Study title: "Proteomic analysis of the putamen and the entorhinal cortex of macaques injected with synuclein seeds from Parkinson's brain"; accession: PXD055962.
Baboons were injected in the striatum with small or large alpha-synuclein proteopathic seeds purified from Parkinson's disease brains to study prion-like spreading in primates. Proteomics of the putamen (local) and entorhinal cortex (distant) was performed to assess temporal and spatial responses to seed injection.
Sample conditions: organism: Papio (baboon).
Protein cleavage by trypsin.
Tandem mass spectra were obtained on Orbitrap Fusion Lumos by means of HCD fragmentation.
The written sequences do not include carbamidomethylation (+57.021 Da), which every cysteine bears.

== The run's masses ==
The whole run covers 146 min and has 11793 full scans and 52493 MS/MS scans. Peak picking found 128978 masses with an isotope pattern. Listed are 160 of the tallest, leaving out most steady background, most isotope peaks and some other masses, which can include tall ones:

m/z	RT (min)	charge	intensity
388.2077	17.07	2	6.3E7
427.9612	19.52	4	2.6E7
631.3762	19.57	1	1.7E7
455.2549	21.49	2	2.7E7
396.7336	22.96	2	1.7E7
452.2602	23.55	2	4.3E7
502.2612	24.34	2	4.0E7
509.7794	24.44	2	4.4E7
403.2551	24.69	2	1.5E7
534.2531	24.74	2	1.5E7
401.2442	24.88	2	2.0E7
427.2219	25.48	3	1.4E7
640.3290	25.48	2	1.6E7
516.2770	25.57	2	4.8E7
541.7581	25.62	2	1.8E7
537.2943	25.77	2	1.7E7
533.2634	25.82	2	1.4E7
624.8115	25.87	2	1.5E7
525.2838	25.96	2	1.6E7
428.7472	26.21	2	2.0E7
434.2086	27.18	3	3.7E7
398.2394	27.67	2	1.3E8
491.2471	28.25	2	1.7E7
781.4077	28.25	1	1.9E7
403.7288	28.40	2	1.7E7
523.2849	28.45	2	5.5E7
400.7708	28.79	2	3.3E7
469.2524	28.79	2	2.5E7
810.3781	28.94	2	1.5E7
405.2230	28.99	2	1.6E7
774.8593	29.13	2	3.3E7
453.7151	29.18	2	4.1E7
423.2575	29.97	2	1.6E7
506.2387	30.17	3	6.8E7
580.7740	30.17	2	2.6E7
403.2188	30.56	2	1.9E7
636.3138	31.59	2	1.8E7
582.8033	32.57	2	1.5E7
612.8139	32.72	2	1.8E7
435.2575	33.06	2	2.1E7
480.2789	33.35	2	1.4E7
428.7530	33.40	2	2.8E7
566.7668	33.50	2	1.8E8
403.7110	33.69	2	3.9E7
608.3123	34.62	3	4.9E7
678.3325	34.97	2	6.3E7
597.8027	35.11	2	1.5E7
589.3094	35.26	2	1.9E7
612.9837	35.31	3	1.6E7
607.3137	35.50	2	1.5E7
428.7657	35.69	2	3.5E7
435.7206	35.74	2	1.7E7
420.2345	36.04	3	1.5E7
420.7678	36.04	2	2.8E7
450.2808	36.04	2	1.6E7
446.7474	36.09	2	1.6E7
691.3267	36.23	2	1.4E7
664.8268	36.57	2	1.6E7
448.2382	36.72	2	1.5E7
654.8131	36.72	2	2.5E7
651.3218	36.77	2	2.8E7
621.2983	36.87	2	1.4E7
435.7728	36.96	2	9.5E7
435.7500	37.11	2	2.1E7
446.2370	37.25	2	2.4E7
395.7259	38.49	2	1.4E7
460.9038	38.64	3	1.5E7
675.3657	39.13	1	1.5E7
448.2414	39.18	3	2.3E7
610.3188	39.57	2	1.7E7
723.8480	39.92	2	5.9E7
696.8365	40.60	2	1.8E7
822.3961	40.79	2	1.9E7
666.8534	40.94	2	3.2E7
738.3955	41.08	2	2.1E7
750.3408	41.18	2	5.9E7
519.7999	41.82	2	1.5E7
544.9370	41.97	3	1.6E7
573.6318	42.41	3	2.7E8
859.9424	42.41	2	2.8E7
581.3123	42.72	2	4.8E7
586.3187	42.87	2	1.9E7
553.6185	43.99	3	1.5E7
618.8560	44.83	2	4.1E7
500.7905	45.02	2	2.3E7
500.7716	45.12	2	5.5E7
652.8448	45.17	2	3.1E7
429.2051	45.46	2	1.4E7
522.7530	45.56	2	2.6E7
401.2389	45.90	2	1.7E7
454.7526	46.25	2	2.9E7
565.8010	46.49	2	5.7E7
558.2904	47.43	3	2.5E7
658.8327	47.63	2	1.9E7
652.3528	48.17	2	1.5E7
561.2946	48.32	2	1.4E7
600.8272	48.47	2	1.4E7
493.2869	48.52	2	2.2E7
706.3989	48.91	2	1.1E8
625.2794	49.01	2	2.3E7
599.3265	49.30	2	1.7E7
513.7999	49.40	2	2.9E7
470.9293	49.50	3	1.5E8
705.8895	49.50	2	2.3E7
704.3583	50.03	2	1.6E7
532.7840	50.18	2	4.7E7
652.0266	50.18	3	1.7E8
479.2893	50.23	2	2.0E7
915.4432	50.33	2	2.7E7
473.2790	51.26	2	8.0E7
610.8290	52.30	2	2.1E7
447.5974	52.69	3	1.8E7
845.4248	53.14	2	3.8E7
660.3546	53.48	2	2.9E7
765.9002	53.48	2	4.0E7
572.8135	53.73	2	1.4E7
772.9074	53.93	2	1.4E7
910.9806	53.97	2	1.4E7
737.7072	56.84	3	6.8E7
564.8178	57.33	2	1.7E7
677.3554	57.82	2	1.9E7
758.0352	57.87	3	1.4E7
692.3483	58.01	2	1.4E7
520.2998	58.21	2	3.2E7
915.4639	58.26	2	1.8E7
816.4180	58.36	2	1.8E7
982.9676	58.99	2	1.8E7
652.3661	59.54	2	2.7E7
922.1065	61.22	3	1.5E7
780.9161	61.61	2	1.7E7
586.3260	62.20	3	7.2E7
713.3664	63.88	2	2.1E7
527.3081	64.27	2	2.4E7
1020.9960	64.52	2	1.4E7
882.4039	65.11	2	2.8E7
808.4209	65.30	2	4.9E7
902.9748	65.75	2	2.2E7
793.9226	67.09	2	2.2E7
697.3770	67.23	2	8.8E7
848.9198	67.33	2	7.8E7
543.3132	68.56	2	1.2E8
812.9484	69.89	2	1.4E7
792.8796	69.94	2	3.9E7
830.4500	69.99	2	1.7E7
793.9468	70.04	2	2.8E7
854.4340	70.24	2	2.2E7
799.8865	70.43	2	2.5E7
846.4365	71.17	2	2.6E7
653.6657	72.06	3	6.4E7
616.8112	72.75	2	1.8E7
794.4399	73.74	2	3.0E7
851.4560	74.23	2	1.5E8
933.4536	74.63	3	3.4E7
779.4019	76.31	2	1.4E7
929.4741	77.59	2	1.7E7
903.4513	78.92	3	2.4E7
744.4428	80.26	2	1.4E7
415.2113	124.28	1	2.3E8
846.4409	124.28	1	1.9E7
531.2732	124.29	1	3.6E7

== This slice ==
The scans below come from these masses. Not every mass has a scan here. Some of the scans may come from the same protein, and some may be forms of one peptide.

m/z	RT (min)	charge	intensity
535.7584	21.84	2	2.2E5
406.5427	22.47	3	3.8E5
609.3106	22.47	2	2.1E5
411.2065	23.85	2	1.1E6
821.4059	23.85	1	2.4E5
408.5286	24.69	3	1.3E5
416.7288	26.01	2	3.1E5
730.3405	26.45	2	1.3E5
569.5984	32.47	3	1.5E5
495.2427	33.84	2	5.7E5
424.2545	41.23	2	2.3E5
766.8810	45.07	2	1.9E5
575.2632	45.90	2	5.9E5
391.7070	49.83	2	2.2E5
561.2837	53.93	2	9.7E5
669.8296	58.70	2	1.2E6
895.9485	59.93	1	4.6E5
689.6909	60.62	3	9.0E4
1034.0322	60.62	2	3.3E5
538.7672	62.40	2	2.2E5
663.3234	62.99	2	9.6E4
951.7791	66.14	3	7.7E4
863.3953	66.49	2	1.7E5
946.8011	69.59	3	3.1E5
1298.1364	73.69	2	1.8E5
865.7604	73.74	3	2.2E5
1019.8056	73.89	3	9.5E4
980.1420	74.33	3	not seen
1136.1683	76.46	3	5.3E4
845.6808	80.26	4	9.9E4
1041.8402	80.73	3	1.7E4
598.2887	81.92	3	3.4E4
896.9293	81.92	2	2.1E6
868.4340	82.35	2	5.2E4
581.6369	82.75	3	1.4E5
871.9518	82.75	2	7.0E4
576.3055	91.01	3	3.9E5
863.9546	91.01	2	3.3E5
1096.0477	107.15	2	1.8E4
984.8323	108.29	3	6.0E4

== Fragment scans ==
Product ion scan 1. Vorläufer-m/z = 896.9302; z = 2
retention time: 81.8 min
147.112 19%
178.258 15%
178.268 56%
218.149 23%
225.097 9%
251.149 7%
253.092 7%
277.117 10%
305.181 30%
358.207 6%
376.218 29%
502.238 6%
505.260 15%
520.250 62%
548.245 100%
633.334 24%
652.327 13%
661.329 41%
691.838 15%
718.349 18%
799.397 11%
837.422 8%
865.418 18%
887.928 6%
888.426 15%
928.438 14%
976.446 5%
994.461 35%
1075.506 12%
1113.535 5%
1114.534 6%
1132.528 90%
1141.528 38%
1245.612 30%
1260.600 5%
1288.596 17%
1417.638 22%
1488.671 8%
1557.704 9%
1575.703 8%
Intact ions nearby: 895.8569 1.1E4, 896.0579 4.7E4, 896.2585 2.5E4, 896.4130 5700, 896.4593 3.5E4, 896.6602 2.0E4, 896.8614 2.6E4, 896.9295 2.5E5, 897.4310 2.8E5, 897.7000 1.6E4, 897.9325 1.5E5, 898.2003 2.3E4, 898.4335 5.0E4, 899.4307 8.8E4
Shortlist: {"[-17.0265]-QLADHLGFEFFEASAK": 0.99}
From: Ras-related protein Rab-3 (RAB3A, A0A0A0MWG2, Papio anubis)
Annotated peaks: 548.245 b5; 1132.528 y10; 520.250 a5; 661.329 b6; 1141.528 b10; 994.461 b9; 1245.612 y11; 305.181 y3; 376.218 y4; 633.334 a6; 218.149 y2; 1417.638 b12; 147.112 y1; 718.349 b7; 865.418 b8; 1288.596 b11; 505.260 y5; 691.838 y12^2+; 928.438 y8; 652.327 y6; 1075.506 y9; 799.397 y7; 277.117 int FE; 225.097 int DH-CO; 1557.704 b14-H2O; 837.422 a8; 1575.703 b14; 1488.671 b13; 253.092 int DH; 251.149 int HL; 887.928 precursor-H2O^2+; 358.207 y4-H2O; 1114.534 a10 13C; 976.446 b9-H2O; 1260.600 a11; 1113.535 a10

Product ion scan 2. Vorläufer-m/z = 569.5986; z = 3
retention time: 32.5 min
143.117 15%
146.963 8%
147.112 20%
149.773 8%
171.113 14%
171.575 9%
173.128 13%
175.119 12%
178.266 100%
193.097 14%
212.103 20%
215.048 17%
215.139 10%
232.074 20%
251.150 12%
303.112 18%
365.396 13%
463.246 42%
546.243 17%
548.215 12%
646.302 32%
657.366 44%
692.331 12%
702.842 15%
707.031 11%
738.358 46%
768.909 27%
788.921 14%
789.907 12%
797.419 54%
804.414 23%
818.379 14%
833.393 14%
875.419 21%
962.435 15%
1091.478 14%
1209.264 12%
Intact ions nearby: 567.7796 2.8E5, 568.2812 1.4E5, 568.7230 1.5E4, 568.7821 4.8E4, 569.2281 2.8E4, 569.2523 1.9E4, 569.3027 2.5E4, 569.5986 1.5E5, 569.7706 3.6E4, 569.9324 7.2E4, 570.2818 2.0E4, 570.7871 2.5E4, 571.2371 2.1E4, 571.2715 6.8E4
Shortlist: {"ACALSIEESCRPGD[+14.0157]K": 0.50, "ACALSIEESCR[+14.0157]PGDK": 0.35}
These differ only in where the modification sits.
From: Succinate dehydrogenase [ubiquinone] flavoprotein subunit, mitochondrial (A0A8I5NGK9, Papio anubis)
Annotated peaks for the leading candidate: 738.358 y13^2+; 646.302 y11^2+; 232.074 b2; 147.112 y1; 303.112 b3; 546.243 y9^2+; 962.435 y8; 702.842 y12^2+; 833.393 y7; 1091.478 y9; 818.379 y14^2+

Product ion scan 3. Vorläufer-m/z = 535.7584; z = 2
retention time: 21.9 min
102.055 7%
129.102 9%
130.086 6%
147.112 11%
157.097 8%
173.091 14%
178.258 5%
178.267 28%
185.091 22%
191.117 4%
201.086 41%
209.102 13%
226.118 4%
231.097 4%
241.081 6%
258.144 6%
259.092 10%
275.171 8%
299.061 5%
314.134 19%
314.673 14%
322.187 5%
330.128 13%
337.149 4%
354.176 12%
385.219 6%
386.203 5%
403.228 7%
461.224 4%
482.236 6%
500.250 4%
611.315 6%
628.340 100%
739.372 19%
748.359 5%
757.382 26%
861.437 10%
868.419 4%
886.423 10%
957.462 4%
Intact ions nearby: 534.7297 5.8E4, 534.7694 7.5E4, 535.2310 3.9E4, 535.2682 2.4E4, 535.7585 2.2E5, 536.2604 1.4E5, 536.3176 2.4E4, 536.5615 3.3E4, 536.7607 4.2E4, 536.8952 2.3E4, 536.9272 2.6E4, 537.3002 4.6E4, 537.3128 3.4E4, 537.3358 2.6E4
Shortlist: {"[+42.0106]-AAEEPQQQK": 0.99}
From: Ubiquitin thioesterase (OTUB1, A0A2I3M9H8, Papio anubis)
Annotated peaks: 628.340 y5; 201.086 int AE; 757.382 y6; 185.091 b2; 739.372 y6-H2O; 314.134 b3; 173.091 int AE-CO; 314.673 y5^2+; 330.128 int AEE; 354.176 int PQQ; 147.112 y1; 259.092 int EE; 886.423 y7; 129.102 y1-H2O; 275.171 y2; 157.097 a2; 102.055 immonium E; 403.228 y3; 385.219 y3-H2O; 130.086 y1-NH3; 611.315 y5-NH3; 482.236 int PQQQ; 258.144 y2-NH3; 241.081 int EE-H2O; 386.203 y3-NH3; 226.118 int PQ; 957.462 y8; 231.097 int EE-CO; 868.419 y7-H2O

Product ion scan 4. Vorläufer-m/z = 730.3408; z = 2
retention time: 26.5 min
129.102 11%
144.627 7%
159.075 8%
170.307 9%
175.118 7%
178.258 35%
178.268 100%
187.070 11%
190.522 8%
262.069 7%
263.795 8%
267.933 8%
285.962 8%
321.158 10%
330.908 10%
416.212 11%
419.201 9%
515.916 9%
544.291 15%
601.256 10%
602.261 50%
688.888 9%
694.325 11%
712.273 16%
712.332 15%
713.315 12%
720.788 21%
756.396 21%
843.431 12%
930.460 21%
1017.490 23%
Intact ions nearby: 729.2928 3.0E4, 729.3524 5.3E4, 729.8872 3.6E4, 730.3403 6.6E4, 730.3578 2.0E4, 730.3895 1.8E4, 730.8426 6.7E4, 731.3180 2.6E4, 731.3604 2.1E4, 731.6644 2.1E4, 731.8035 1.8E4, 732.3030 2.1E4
Shortlist: {"DAQQSSSPAADNLR": 0.90}
From: Ubiquitin conjugation factor E4 (UBE4A, A0A096N7S2, Papio anubis)
Annotated peaks: 1017.490 y10; 756.396 y7; 930.460 y9; 843.431 y8; 187.070 b2; 159.075 a2; 175.118 y1

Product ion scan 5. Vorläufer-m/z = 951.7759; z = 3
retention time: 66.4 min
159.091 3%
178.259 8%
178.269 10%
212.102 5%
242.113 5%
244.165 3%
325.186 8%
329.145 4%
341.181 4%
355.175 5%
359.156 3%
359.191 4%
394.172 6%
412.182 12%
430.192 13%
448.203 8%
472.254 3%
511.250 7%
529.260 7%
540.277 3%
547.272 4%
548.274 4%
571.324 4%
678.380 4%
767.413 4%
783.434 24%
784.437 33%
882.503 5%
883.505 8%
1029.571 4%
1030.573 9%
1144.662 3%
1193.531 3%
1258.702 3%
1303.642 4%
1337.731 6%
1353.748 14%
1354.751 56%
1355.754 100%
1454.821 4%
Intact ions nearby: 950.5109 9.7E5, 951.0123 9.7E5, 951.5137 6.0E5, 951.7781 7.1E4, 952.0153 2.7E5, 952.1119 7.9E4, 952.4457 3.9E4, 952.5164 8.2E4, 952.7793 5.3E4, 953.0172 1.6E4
Shortlist: {"PAWLWGAEMGANEHGVCIANEAVNTR": 0.40}
From: Secernin 1 (A0A096MSI2, Papio anubis), if the peptide is right
Annotated peaks: 355.175 b3; 1303.642 y12; 159.091 immonium W; 472.254 y4-NH3; 1193.531 y22^2+

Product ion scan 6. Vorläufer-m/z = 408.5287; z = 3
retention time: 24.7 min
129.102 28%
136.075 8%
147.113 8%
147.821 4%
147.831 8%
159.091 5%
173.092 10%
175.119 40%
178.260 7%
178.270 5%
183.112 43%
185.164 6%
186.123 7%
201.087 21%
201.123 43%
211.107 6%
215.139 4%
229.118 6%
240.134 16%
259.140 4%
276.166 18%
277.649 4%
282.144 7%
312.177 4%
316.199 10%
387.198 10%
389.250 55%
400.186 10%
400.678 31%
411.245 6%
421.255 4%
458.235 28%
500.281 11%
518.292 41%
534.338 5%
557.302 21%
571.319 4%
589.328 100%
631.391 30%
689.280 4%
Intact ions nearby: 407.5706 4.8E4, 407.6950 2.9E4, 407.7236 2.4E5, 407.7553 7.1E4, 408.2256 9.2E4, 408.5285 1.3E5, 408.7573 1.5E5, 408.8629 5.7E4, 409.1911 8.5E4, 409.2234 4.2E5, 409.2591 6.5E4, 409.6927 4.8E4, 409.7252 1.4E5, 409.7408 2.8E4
Shortlist: {"VVSCMEELTR": 0.80}
Annotated peaks: 389.250 y3; 518.292 y4; 175.119 y1; 276.166 y2; 500.281 y4-H2O; 186.123 y3-H2O^2+; 259.140 y2-NH3

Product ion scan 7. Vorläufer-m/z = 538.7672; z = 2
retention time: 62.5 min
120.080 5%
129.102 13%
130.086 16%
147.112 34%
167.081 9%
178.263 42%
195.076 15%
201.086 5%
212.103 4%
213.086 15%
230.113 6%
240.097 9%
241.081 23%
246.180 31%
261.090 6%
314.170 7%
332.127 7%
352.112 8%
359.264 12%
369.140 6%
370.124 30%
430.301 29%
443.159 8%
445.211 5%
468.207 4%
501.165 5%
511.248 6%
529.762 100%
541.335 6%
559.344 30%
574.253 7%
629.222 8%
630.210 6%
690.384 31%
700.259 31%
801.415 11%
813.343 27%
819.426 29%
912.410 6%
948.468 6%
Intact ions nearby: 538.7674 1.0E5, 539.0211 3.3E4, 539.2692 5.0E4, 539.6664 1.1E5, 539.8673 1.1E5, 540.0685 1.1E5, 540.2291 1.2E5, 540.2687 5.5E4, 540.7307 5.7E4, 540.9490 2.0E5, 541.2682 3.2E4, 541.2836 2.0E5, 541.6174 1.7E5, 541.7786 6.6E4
Shortlist: no peptide assigned

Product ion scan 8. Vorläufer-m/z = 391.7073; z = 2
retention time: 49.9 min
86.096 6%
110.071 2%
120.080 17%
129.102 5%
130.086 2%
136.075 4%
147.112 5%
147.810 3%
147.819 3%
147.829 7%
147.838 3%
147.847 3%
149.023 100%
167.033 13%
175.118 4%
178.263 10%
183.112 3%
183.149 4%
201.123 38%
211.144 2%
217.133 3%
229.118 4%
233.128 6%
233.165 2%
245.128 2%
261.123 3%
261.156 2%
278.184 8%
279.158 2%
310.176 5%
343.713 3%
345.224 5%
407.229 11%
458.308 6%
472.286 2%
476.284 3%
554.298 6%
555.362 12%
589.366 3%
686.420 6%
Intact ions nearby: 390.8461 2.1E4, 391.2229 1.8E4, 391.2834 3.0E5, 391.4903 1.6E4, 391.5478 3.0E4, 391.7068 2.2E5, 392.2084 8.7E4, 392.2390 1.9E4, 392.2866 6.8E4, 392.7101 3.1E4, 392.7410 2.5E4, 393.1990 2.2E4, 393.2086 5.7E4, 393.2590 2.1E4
Shortlist: unidentified

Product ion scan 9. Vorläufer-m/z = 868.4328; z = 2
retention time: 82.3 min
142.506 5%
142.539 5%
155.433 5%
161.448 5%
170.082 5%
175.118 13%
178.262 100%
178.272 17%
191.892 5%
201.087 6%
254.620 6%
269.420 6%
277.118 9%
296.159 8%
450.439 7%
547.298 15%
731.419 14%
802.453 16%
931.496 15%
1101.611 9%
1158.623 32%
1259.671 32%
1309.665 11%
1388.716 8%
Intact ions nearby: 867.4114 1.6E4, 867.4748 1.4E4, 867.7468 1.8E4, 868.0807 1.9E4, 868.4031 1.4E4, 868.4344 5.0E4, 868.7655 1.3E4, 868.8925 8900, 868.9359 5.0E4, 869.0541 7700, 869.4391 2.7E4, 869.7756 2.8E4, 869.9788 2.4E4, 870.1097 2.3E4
Shortlist: {"EAFETGGLEAALSWVR": 0.99}
From: Immunity related GTPase Q (IRGQ, A0A0A0MUL6, Papio anubis)
Annotated peaks: 1259.671 y12; 1158.623 y11; 802.453 y7; 931.496 y8; 547.298 y4; 731.419 y6; 175.118 y1; 1101.611 y10; 277.118 int FE; 1388.716 y13; 201.087 b2

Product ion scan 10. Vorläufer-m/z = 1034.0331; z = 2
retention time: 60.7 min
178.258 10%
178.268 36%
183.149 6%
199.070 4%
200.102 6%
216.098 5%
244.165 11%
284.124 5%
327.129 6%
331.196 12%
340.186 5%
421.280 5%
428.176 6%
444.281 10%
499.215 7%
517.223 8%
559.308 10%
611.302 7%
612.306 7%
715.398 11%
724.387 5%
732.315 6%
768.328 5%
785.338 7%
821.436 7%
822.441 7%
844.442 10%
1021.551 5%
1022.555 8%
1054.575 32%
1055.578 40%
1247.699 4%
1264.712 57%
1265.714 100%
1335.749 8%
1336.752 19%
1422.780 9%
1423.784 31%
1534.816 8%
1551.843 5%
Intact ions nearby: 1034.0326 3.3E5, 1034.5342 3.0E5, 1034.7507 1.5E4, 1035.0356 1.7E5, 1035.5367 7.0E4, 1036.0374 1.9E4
Shortlist: {"ATESGAQSAPLPIEGVDISPK": 0.99}
From: peptidylprolyl isomerase (FKBP4, A0A096MZS2, Papio anubis)
Annotated peaks: 1264.712 y12; 1055.578 y10 13C; 1054.575 y10; 331.196 y3; 715.398 y7; 244.165 y2; 844.442 y8; 444.281 y4; 559.308 y5; 1422.780 y14; 1335.749 y13; 517.223 b6; 499.215 b6-H2O; 785.338 b9-H2O; 611.302 int PIEGVD; 428.176 b5-H2O; 732.315 b8; 284.124 b3-H2O; 216.098 int SGA; 340.186 int PIE; 421.280 int PLPI

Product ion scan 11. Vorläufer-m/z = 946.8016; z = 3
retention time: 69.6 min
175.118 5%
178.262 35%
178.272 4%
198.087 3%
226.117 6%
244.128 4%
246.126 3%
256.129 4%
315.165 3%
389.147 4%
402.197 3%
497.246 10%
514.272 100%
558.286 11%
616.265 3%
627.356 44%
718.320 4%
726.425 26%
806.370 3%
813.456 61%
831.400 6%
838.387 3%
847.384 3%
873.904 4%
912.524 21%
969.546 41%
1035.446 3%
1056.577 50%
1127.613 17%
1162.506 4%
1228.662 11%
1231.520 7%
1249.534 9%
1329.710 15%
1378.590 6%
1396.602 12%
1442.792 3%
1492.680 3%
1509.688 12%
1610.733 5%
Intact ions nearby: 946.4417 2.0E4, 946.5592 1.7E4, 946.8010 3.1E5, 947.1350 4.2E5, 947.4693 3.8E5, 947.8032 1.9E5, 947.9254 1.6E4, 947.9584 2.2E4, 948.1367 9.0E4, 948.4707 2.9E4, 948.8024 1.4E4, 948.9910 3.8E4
Shortlist: {"DKASGVCIDSESFLTTASGVSVLPQNR": 0.99}
From: Secernin 1 (A0A096MSI2, Papio anubis)
Annotated peaks: 514.272 y4; 813.456 y7; 1056.577 y10; 627.356 y5; 969.546 y9; 726.425 y6; 912.524 y8; 1127.613 y11; 1329.710 y13; 1396.602 b13; 1509.688 b14; 558.286 b6; 1228.662 y12; 497.246 y4-NH3; 1249.534 b12; 1231.520 b12-H2O; 226.117 b2-H2O; 831.400 b8; 1378.590 b13-H2O; 175.118 y1; 1610.733 b15; 718.320 b7; 1162.506 b11; 244.128 b2; 389.147 int CID; 847.384 b16-H2O^2+; 1442.792 y14; 402.197 b4; 616.265 b12-H2O^2+; 315.165 b3

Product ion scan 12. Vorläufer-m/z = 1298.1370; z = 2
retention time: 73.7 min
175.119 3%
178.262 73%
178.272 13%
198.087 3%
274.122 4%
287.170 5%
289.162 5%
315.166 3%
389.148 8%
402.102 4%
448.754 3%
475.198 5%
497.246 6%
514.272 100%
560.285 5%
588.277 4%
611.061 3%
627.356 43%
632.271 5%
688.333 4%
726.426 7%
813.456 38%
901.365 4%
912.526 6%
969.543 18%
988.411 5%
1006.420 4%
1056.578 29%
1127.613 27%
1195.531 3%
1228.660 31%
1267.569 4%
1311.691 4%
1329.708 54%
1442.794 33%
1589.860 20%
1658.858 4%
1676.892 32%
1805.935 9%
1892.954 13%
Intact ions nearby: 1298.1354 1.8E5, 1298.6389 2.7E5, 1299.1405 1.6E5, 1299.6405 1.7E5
Against scan 11, the neutral mass is about 243.12 Da lighter. The peaks in common include that scan's y7, y8, y9, y10, y11, y12, y13 and y14. Moved by the same mass: that scan's b6 to 315.166 (b4 here), b7 to 475.198 (b5 here), b8 to 588.277 (b6 here), b12 to 1006.420 (b10 here).
Shortlist: {"ASGVCIDSESFLTTASGVSVLPQNR": 0.99}
From: Secernin 1 (A0A096MSI2, Papio anubis)
Annotated peaks: 514.272 y4; 1329.708 y13; 627.356 y5; 813.456 y7; 1442.794 y14; 1676.892 y16; 1228.660 y12; 1056.578 y10; 1127.613 y11; 1589.860 y15; 969.543 y9; 1892.954 y18; 1805.935 y17; 389.148 int CID; 726.426 y6; 912.526 y8; 497.246 y4-NH3; 287.170 a4; 475.198 b5; 560.285 a6; 988.411 b10-H2O; 289.162 y2; 1311.691 y13-H2O; 588.277 b6; 901.365 b9-H2O; 1006.420 b10; 274.122 int CI; 198.087 b3-H2O; 175.119 y1; 315.166 b4

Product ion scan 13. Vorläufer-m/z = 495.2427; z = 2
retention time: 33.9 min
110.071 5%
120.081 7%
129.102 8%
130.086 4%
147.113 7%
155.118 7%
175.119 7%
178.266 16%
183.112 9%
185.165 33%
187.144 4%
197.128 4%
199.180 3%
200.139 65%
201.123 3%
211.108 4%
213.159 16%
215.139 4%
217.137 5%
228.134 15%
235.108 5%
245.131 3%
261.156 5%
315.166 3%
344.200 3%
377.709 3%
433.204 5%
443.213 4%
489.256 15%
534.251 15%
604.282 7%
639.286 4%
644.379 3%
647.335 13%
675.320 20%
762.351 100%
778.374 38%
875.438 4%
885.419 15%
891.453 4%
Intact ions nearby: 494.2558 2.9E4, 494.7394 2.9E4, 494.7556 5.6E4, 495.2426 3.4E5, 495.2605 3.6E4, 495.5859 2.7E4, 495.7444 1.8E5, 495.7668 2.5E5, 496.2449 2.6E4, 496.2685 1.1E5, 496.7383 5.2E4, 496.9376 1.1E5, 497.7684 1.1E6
Shortlist: {"NLSADQWR": 0.99}
From: Nck-associated protein 1 (NCKAP1, A0A2I3LMB8, Papio anubis)
Annotated peaks: 762.351 y6; 200.139 a2; 675.320 y5; 489.256 y3; 228.134 b2; 183.112 int LS-H2O; 175.119 y1; 604.282 y4; 211.108 b2-NH3; 875.438 y7; 315.166 b3; 201.123 int LS

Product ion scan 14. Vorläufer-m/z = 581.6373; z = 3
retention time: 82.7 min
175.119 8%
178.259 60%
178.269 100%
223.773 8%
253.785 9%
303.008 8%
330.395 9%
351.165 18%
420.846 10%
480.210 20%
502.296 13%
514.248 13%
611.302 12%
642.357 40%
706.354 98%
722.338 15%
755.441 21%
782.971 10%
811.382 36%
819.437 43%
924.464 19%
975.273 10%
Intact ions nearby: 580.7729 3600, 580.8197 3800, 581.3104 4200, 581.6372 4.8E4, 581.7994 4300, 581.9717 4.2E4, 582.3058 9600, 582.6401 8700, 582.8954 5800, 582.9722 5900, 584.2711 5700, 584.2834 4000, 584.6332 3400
Shortlist: {"EPAAEIEALLGM[+15.9949]DLVR": 0.90}
From: Secernin 1 (A0A096MSI2, Papio anubis)
Annotated peaks: 706.354 y6; 819.437 y7; 642.357 y6-CH4SO; 811.382 b8; 755.441 y7-CH4SO; 480.210 b5-H2O; 924.464 b9; 351.165 b4-H2O; 722.338 b7-H2O; 502.296 y4; 611.302 b6; 175.119 y1

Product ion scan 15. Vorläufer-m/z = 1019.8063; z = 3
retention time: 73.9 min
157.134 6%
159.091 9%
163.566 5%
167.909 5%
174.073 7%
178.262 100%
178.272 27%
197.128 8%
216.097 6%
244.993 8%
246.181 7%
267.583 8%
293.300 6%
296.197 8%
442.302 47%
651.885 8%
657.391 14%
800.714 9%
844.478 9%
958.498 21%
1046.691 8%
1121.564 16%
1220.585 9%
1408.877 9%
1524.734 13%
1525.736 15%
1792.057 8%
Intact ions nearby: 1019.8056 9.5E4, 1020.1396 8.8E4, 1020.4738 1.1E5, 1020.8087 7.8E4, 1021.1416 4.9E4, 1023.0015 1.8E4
Shortlist: {"ALSDGSGSSGIDWSNVTSSQYDWSQPVVK": 0.60}
From: RAVE complex protein Rav1 C-terminal domain-containing protein (A0A8I5NC54, Papio anubis), if the peptide is right
Annotated peaks: 442.302 y4; 958.498 y8; 1121.564 y9; 1525.736 y13 13C; 657.391 y6; 1524.734 y13; 159.091 immonium W; 296.197 int PVV; 246.181 y2; 157.134 a2

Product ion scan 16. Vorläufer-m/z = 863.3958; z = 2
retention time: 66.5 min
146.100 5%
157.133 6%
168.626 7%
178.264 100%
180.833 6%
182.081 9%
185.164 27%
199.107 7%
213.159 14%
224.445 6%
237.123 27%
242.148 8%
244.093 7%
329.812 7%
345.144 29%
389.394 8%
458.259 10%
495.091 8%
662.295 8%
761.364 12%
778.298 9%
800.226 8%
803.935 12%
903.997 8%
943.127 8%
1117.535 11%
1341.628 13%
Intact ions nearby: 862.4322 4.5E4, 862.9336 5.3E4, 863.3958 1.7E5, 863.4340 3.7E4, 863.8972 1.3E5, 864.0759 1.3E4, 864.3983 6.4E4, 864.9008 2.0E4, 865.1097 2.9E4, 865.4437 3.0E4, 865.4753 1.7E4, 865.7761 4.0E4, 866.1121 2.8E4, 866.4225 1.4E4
Shortlist: {"IVSSASTDLQDYTYY": 0.90}
From: AP-2 complex subunit alpha (AP2A1, A0A2I3LTA7, Papio anubis)
Annotated peaks: 345.144 y2; 185.164 a2; 213.159 b2; 761.364 b8; 1117.535 b11; 458.259 b5; 182.081 y1

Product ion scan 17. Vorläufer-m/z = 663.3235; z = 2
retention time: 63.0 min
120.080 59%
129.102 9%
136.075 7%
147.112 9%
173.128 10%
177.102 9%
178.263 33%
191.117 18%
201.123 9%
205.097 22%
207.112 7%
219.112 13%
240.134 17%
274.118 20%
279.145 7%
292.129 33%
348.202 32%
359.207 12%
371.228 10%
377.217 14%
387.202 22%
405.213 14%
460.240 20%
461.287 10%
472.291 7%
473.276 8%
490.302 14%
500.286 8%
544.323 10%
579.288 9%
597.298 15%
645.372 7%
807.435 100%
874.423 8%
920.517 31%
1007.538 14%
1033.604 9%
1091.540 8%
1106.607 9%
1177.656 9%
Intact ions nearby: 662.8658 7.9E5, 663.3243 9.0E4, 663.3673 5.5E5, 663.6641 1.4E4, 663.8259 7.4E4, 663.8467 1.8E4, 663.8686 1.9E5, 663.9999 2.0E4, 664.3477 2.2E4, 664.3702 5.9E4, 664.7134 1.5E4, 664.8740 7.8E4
Shortlist: {"FSSGYYDFLVK": 0.60}
From: Dolichyl-diphosphooligosaccharide--protein glycosyltransferase subunit 2 (RPN2, A0A096NLX5, Papio anubis), if the peptide is right
Annotated peaks: 120.080 immonium F; 147.112 y1; 129.102 y1-H2O; 1091.540 y9; 207.112 a2; 136.075 immonium Y
Likely co-fragmented peptide: FGSLLPIHPVTSG, 2+, precursor 662.87. Ions: 205.097 b2; 292.129 b3; 405.213 b4; 460.240 y5; 597.298 y6; 807.435 y8; 920.517 y9; 1033.604 y10; 1177.656 y12

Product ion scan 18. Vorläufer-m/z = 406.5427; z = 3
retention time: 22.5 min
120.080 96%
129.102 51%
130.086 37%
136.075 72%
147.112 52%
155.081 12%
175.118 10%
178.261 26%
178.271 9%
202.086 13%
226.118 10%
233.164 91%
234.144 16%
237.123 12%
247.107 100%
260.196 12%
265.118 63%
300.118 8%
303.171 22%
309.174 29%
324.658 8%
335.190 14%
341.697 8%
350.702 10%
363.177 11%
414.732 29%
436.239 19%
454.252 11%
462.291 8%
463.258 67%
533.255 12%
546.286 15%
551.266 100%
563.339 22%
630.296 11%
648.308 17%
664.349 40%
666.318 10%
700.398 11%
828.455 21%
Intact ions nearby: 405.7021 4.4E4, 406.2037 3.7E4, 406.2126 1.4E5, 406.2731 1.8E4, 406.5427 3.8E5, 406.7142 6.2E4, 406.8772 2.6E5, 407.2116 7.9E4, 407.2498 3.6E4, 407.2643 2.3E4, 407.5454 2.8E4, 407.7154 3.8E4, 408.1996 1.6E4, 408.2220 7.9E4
Shortlist: {"EYPGAHTTTIK": 0.99}
From: Glutamate receptor (GRIA2, A0A2I3LN27, Papio anubis)
Annotated peaks: 136.075 immonium Y; 463.258 y9^2+; 265.118 a2; 147.112 y1; 129.102 y1-H2O; 130.086 y1-NH3; 309.174 y9^3+; 414.732 y8^2+; 563.339 y5; 828.455 y8; 260.196 y2; 454.252 y9-H2O^2+; 700.398 y6; 363.177 int PGAH; 350.702 y6^2+; 226.118 int PGA; 341.697 y6-H2O^2+; 462.291 y4

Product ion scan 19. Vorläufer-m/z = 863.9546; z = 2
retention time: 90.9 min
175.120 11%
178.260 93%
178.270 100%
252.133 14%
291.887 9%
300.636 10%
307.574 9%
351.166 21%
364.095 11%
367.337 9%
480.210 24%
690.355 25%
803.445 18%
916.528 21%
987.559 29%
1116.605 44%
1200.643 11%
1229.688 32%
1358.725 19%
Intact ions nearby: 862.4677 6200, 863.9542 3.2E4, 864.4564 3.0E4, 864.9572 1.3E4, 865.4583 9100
Compared with scan 14, the neutral mass is about 16.00 Da lighter. Recurring here: scan 14's y1. Moved by the same mass: scan 14's y6 to 690.355, y7 to 803.445.
Shortlist: {"EPAAEIEALLGMDLVR": 0.99}
From: Secernin 1 (A0A096MSI2, Papio anubis)
Annotated peaks: 1116.605 y10; 1229.688 y11; 987.559 y9; 690.355 y6; 480.210 b5-H2O; 916.528 y8; 351.166 b4-H2O; 1358.725 y12; 803.445 y7; 175.120 y1

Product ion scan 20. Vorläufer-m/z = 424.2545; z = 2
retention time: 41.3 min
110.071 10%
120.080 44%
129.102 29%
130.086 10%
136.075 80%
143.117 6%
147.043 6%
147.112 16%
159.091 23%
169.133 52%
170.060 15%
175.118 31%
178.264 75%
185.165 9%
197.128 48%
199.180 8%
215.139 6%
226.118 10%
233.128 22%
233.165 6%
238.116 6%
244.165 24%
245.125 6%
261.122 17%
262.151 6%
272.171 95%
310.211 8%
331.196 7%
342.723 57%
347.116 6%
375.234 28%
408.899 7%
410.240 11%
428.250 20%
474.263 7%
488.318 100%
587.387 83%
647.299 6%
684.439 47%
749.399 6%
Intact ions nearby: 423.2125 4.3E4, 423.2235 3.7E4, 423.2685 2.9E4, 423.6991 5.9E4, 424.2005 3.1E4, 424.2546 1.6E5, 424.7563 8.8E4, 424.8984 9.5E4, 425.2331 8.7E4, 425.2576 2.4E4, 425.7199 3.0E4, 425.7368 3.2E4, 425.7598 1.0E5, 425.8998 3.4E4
Shortlist: {"YPVLISR": 0.99}
From: Rho guanine nucleotide exchange factor 2 (ARHGEF2, A0A2I3MNQ9, Papio anubis)
Annotated peaks: 488.318 y4; 587.387 y5; 136.075 immonium Y; 342.723 y6^2+; 169.133 int PV-CO; 197.128 int PV; 684.439 y6; 175.118 y1; 375.234 y3; 233.128 a2; 261.122 b2; 310.211 int PVL; 245.125 y2-NH3; 262.151 y2

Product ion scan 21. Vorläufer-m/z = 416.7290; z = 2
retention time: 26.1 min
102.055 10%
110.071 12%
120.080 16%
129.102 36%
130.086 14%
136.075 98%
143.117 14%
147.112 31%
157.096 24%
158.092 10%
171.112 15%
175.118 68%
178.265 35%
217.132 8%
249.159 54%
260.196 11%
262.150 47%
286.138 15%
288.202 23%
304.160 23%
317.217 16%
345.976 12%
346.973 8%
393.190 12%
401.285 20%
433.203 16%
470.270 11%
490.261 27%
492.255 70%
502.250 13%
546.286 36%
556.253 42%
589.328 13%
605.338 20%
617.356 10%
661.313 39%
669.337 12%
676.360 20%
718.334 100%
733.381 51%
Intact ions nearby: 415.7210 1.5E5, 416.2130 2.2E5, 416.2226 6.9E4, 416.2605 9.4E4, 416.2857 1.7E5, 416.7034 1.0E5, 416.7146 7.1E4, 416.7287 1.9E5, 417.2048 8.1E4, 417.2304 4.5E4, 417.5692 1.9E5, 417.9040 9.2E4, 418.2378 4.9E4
Shortlist: {"VGSVLDSR": 0.99}
From: RAVE complex protein Rav1 C-terminal domain-containing protein (A0A8I5NC54, Papio anubis)
Annotated peaks: 175.118 y1; 733.381 y7; 262.150 y2; 129.102 a2; 490.261 y4; 157.096 b2; 676.360 y6; 589.328 y5; 158.092 y1-NH3

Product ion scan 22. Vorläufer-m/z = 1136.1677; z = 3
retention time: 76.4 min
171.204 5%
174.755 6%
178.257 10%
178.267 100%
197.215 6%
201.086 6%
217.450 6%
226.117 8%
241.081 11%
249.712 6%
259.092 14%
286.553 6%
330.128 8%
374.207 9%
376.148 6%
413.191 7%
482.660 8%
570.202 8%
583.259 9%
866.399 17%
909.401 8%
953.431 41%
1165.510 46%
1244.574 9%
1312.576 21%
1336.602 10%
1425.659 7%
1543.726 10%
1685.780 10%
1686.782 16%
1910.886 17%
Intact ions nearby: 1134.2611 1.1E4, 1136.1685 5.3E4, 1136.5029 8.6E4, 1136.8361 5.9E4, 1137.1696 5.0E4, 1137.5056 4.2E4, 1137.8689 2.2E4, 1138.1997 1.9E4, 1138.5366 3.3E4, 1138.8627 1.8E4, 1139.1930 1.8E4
Shortlist: {"EAEEEFWYFQHPQPYIFPDSPGGTSYER": 0.90}
From: NADH dehydrogenase [ubiquinone] 1 beta subcomplex subunit 9 (NDUFB9, A0A8I5MUP4, Papio anubis)
Annotated peaks: 1165.510 y11; 953.431 y9; 1312.576 y12; 866.399 y8; 1910.886 y17; 1686.782 y15 13C; 259.092 int EE; 241.081 int EE-H2O; 1685.780 y15; 1336.602 y22^2+; 374.207 int PYI; 583.259 y11^2+; 226.117 int PQ; 330.128 b3; 570.202 b5-H2O; 1425.659 y13; 413.191 int FQH; 201.086 b2

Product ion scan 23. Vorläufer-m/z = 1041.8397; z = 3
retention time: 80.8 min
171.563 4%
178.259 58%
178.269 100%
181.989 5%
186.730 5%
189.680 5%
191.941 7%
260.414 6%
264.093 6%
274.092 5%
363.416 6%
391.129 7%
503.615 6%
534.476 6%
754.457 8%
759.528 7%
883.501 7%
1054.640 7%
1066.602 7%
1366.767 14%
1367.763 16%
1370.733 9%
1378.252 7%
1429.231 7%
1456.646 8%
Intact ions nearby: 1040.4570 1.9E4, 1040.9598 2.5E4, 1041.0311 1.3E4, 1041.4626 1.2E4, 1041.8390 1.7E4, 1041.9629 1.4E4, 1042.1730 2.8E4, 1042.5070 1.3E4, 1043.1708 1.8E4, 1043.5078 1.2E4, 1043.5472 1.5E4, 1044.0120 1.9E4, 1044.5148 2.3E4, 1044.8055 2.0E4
Shortlist: {"M[+15.9949]DQFEGPPANYINTYPTDLSVGAGPAILR": 0.60}
From: RAVE complex protein Rav1 C-terminal domain-containing protein (A0A8I5NC54, Papio anubis), if the peptide is right
Annotated peaks: 1367.763 y14 13C; 1366.767 y14; 754.457 y8; 391.129 b3

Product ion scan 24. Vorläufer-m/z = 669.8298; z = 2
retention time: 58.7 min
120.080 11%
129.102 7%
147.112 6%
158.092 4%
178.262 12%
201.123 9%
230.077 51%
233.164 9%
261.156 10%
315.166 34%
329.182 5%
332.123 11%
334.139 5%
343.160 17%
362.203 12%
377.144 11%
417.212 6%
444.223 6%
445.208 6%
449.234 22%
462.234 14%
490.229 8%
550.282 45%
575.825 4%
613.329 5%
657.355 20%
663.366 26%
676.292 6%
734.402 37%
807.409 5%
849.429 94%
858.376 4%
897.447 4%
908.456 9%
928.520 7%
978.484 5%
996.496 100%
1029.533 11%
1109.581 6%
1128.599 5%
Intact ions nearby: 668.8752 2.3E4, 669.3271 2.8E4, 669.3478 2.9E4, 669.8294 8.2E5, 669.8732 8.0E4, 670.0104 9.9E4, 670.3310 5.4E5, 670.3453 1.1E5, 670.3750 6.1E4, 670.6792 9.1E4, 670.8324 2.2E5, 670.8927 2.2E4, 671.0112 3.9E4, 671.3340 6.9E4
Shortlist: {"GGDLFDAITSTNK": 0.99}
From: Serine/threonine-protein kinase DCLK1 (DCLK1, A0A2I3MD97, Papio anubis)
Annotated peaks: 996.496 y9; 849.429 y8; 230.077 b3; 550.282 y5; 734.402 y7; 315.166 a4; 663.366 y6; 449.234 y4; 343.160 b4; 462.234 a5; 362.203 y3; 120.080 immonium F; 261.156 y2; 490.229 b5; 129.102 y1-H2O; 676.292 b7; 147.112 y1; 1109.581 y10; 978.484 y9-H2O; 334.139 int FDA

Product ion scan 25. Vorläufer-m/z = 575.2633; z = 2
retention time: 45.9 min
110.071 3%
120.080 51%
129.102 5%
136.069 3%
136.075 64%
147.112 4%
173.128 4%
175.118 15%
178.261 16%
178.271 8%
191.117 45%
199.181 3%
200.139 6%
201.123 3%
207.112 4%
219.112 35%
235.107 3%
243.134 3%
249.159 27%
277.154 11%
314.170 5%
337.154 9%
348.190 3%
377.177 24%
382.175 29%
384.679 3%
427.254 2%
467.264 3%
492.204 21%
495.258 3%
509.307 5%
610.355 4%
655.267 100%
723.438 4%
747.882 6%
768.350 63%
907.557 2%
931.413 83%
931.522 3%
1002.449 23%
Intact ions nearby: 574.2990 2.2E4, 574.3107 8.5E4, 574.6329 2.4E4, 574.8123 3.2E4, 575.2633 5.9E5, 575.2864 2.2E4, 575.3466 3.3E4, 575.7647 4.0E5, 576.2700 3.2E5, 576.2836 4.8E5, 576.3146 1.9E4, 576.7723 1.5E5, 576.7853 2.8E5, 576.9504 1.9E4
Shortlist: {"FAYLYDSDR": 0.99}
From: Glutamate receptor (GRIA2, A0A2I3LN27, Papio anubis)
Annotated peaks: 655.267 y5; 931.413 y7; 136.075 immonium Y; 768.350 y6; 120.080 immonium F; 191.117 a2; 219.112 b2; 382.175 b3; 249.159 int YL-CO; 377.177 y3; 1002.449 y8; 492.204 y4; 175.118 y1; 277.154 int YL; 207.112 int AY-CO; 495.258 b4; 467.264 a4; 348.190 int AYL; 235.107 int AY; 384.679 y6^2+

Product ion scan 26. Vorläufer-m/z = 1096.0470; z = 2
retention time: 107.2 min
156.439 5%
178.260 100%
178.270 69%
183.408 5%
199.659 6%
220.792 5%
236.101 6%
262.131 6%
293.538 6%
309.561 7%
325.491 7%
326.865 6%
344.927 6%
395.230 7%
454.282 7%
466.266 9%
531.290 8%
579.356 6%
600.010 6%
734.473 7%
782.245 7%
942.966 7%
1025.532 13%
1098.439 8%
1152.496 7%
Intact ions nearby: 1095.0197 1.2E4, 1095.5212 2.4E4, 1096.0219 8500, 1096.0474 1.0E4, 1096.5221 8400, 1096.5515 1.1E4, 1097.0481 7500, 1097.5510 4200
Shortlist: {"[-17.0265]-QLGLAEDEDVLFTVFAQGQK": 0.60}
From: Plexin-A1 (PLXNA1, A0A8I5R683, Papio anubis), if the peptide is right
Annotated peaks: 1025.532 y9; 466.266 b5; 531.290 y5; 395.230 b4

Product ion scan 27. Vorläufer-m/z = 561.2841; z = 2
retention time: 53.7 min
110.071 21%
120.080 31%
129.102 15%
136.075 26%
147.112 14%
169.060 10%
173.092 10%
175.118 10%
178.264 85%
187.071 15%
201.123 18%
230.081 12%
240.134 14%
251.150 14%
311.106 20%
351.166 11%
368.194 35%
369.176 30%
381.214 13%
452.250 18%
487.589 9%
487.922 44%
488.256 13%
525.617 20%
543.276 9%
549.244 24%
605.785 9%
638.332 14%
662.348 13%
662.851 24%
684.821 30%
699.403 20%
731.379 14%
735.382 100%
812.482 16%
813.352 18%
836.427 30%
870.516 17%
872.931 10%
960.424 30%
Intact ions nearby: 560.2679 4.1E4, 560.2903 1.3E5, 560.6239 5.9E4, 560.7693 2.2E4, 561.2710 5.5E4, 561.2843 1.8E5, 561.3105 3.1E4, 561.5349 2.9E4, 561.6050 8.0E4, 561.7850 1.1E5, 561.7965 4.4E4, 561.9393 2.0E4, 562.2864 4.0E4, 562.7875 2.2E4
Shortlist: {"EGVTPWASFK": 0.99}
From: A-kinase anchoring protein 12 (AKAP12, A0A2I3LMR5, Papio anubis)
Annotated peaks: 735.382 y6; 368.194 y6^2+; 120.080 immonium F; 836.427 y7; 369.176 b4-H2O; 452.250 y4; 129.102 y1-H2O; 187.071 b2; 638.332 y5; 147.112 y1; 381.214 y3; 488.256 y9-NH3^2+; 169.060 b2-H2O

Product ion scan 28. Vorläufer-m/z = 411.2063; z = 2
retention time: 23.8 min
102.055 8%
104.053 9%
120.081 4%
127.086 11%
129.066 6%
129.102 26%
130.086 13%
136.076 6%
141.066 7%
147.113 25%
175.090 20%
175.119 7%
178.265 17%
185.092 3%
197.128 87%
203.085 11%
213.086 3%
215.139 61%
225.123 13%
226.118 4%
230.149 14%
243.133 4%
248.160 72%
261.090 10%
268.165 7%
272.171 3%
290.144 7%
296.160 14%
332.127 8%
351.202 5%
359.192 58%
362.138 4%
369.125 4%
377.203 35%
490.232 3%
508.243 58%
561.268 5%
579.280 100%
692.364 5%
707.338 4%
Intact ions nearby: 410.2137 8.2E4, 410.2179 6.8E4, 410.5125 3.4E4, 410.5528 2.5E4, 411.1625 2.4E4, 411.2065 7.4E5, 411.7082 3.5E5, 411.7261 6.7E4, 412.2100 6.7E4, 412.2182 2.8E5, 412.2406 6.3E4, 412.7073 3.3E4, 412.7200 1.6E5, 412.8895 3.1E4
Shortlist: {"ELAMETK": 0.99}
From: Vesicle-fusing ATPase (NSF, A0A096P679, Papio anubis)
Annotated peaks: 579.280 y5; 248.160 y2; 215.139 a2; 508.243 y4; 359.192 y3-H2O; 377.203 y3; 129.102 y1-H2O; 147.113 y1; 175.090 int AM-CO; 296.160 b3-H2O; 230.149 y2-H2O; 225.123 b2-H2O; 130.086 y1-NH3; 203.085 int AM; 261.090 int ME; 104.053 immonium M; 102.055 a1; 332.127 int AME; 290.144 y5^2+; 561.268 y5-H2O; 692.364 y6; 243.133 b2; 362.138 int MET; 490.232 y4-H2O

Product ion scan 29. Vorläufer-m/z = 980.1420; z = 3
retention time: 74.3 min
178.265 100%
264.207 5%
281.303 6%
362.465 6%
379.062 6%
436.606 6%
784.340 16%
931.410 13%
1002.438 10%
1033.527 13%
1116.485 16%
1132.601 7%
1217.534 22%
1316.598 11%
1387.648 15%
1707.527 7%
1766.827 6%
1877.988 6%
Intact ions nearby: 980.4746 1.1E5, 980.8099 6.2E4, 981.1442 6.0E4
Shortlist: {"LTPHIDNLEVANSFAVTNAFCSQFSR": 0.90}
From: Glutamate receptor (GRIA2, A0A2I3LN27, Papio anubis)
Annotated peaks: 1217.534 y10; 1116.485 y9; 784.340 y6; 1387.648 y12; 1033.527 b9; 931.410 y7; 1316.598 y11; 1002.438 y8; 1132.601 b10

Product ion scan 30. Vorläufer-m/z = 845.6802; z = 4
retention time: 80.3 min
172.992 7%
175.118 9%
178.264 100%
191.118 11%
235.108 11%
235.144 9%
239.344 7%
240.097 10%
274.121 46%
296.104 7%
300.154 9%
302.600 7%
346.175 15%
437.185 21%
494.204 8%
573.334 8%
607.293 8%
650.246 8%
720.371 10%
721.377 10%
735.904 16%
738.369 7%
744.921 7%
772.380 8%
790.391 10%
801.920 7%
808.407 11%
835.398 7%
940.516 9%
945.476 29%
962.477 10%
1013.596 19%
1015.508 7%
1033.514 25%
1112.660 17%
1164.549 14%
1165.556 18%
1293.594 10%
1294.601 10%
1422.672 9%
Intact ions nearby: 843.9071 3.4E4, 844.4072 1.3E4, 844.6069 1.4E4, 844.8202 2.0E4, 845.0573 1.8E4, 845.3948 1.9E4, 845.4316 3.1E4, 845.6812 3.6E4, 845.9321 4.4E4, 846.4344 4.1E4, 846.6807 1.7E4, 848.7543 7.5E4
Shortlist: no confident match

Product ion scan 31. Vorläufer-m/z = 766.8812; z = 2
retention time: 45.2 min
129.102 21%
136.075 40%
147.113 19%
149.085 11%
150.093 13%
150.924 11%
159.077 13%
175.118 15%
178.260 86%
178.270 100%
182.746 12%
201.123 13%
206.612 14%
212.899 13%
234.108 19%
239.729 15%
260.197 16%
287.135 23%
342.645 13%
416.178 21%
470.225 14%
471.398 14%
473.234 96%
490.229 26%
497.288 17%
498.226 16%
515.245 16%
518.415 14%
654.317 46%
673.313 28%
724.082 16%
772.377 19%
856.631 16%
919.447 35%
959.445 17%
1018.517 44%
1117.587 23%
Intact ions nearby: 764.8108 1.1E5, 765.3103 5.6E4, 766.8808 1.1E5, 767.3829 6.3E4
Shortlist: {"TGQEVVFVAEPDNK": 0.99}
From: Dolichyl-diphosphooligosaccharide--protein glycosyltransferase subunit 2 (RPN2, A0A096NLX5, Papio anubis)
Annotated peaks: 473.234 y4; 1018.517 y9; 919.447 y8; 673.313 y6; 1117.587 y10; 287.135 b3; 416.178 b4; 129.102 y1-H2O; 147.113 y1; 772.377 y7; 515.245 b5; 159.077 b2

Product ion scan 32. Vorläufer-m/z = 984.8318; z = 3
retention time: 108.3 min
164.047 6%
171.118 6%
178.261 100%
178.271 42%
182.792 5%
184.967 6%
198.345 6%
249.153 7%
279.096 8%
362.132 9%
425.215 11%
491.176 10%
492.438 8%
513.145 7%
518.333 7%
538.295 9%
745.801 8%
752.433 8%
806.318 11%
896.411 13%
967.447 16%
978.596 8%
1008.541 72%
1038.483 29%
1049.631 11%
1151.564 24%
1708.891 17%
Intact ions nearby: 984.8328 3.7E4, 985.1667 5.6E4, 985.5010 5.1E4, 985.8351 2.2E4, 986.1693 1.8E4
Shortlist: {"DYTEIDSIPPLPLYALLAADQDISYR": 0.90}
From: RAVE complex protein Rav1 C-terminal domain-containing protein (A0A8I5NC54, Papio anubis)
Annotated peaks: 1008.541 y18^2+; 1038.483 y9; 1151.564 y10; 1708.891 y15; 967.447 y8; 896.411 y7; 425.215 y3; 806.318 b7-H2O; 491.176 b4-H2O; 362.132 b3-H2O; 538.295 y4; 279.096 b2; 518.333 int PPLPL

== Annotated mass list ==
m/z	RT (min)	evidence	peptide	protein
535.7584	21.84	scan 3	[+42.0106]-AAEEPQQQK	OTUB1
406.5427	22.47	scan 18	EYPGAHTTTIK	GRIA2
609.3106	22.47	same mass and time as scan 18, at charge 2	EYPGAHTTTIK	GRIA2
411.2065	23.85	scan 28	ELAMETK	NSF
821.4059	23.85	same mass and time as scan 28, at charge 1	ELAMETK	NSF
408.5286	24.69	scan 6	VVSCMEELTR (uncertain)	-
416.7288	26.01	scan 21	VGSVLDSR	RAVE complex protein Rav1 C-terminal domain-containing protein (A0A8I5NC54)
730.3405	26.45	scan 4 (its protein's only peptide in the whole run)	DAQQSSSPAADNLR	UBE4A (rests on one peptide)
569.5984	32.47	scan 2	ACALSIEESCRPGD[+14.0157]K (site uncertain)	Succinate dehydrogenase [ubiquinone] flavoprotein subunit, mitochondrial (A0A8I5NGK9)
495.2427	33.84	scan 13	NLSADQWR	NCKAP1
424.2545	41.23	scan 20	YPVLISR	ARHGEF2
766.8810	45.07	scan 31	TGQEVVFVAEPDNK	RPN2
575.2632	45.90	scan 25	FAYLYDSDR	GRIA2
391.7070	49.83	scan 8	unknown	-
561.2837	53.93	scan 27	EGVTPWASFK	AKAP12
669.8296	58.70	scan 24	GGDLFDAITSTNK	DCLK1
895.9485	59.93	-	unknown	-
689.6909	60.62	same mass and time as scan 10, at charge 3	ATESGAQSAPLPIEGVDISPK	FKBP4
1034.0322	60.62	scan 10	ATESGAQSAPLPIEGVDISPK	FKBP4
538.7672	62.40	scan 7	unknown	-
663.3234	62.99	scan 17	FSSGYYDFLVK (uncertain)	RPN2, if the peptide is right
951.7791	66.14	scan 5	PAWLWGAEMGANEHGVCIANEAVNTR (only a guess)	Secernin 1 (A0A096MSI2), if the peptide is right
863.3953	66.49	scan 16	IVSSASTDLQDYTYY	AP2A1
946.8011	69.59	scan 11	DKASGVCIDSESFLTTASGVSVLPQNR	Secernin 1 (A0A096MSI2)
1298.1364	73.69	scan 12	ASGVCIDSESFLTTASGVSVLPQNR	Secernin 1 (A0A096MSI2)
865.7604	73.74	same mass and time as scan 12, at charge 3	ASGVCIDSESFLTTASGVSVLPQNR	Secernin 1 (A0A096MSI2)
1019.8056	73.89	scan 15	ALSDGSGSSGIDWSNVTSSQYDWSQPVVK (uncertain)	RAVE complex protein Rav1 C-terminal domain-containing protein (A0A8I5NC54), if the peptide is right
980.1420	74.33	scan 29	LTPHIDNLEVANSFAVTNAFCSQFSR	GRIA2
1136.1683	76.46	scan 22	EAEEEFWYFQHPQPYIFPDSPGGTSYER	NDUFB9
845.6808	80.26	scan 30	unknown	-
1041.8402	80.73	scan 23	M[+15.9949]DQFEGPPANYINTYPTDLSVGAGPAILR (uncertain)	RAVE complex protein Rav1 C-terminal domain-containing protein (A0A8I5NC54), if the peptide is right
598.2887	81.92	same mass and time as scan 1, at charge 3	[-17.0265]-QLADHLGFEFFEASAK	RAB3A
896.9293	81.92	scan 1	[-17.0265]-QLADHLGFEFFEASAK	RAB3A
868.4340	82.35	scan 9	EAFETGGLEAALSWVR	IRGQ
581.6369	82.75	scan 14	EPAAEIEALLGM[+15.9949]DLVR	Secernin 1 (A0A096MSI2)
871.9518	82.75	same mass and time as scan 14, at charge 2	EPAAEIEALLGM[+15.9949]DLVR	Secernin 1 (A0A096MSI2)
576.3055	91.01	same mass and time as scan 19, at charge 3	EPAAEIEALLGMDLVR	Secernin 1 (A0A096MSI2)
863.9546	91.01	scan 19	EPAAEIEALLGMDLVR	Secernin 1 (A0A096MSI2)
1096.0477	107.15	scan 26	[-17.0265]-QLGLAEDEDVLFTVFAQGQK (uncertain)	PLXNA1, if the peptide is right
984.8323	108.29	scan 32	DYTEIDSIPPLPLYALLAADQDISYR	RAVE complex protein Rav1 C-terminal domain-containing protein (A0A8I5NC54)

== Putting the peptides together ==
- Scans 11, 12, 14 and 19: 3 peptides of Secernin 1 (A0A096MSI2, Papio anubis). These scans cover residues 165-180 and 326-352 of its 480 residues. Scan 5 may belong here too.
- Scans 18, 25 and 29: 3 peptides of Glutamate receptor (GRIA2, A0A2I3LN27, Papio anubis). These scans cover residues 58-83, 148-156 and 284-294 of its 883 residues.
- Scans 21 and 32: 2 peptides of RAVE complex protein Rav1 C-terminal domain-containing protein (A0A8I5NC54, Papio anubis). These scans cover residues 1131-1138 and 1419-1444 of its 3058 residues. Scans 15 and 23 may belong here too.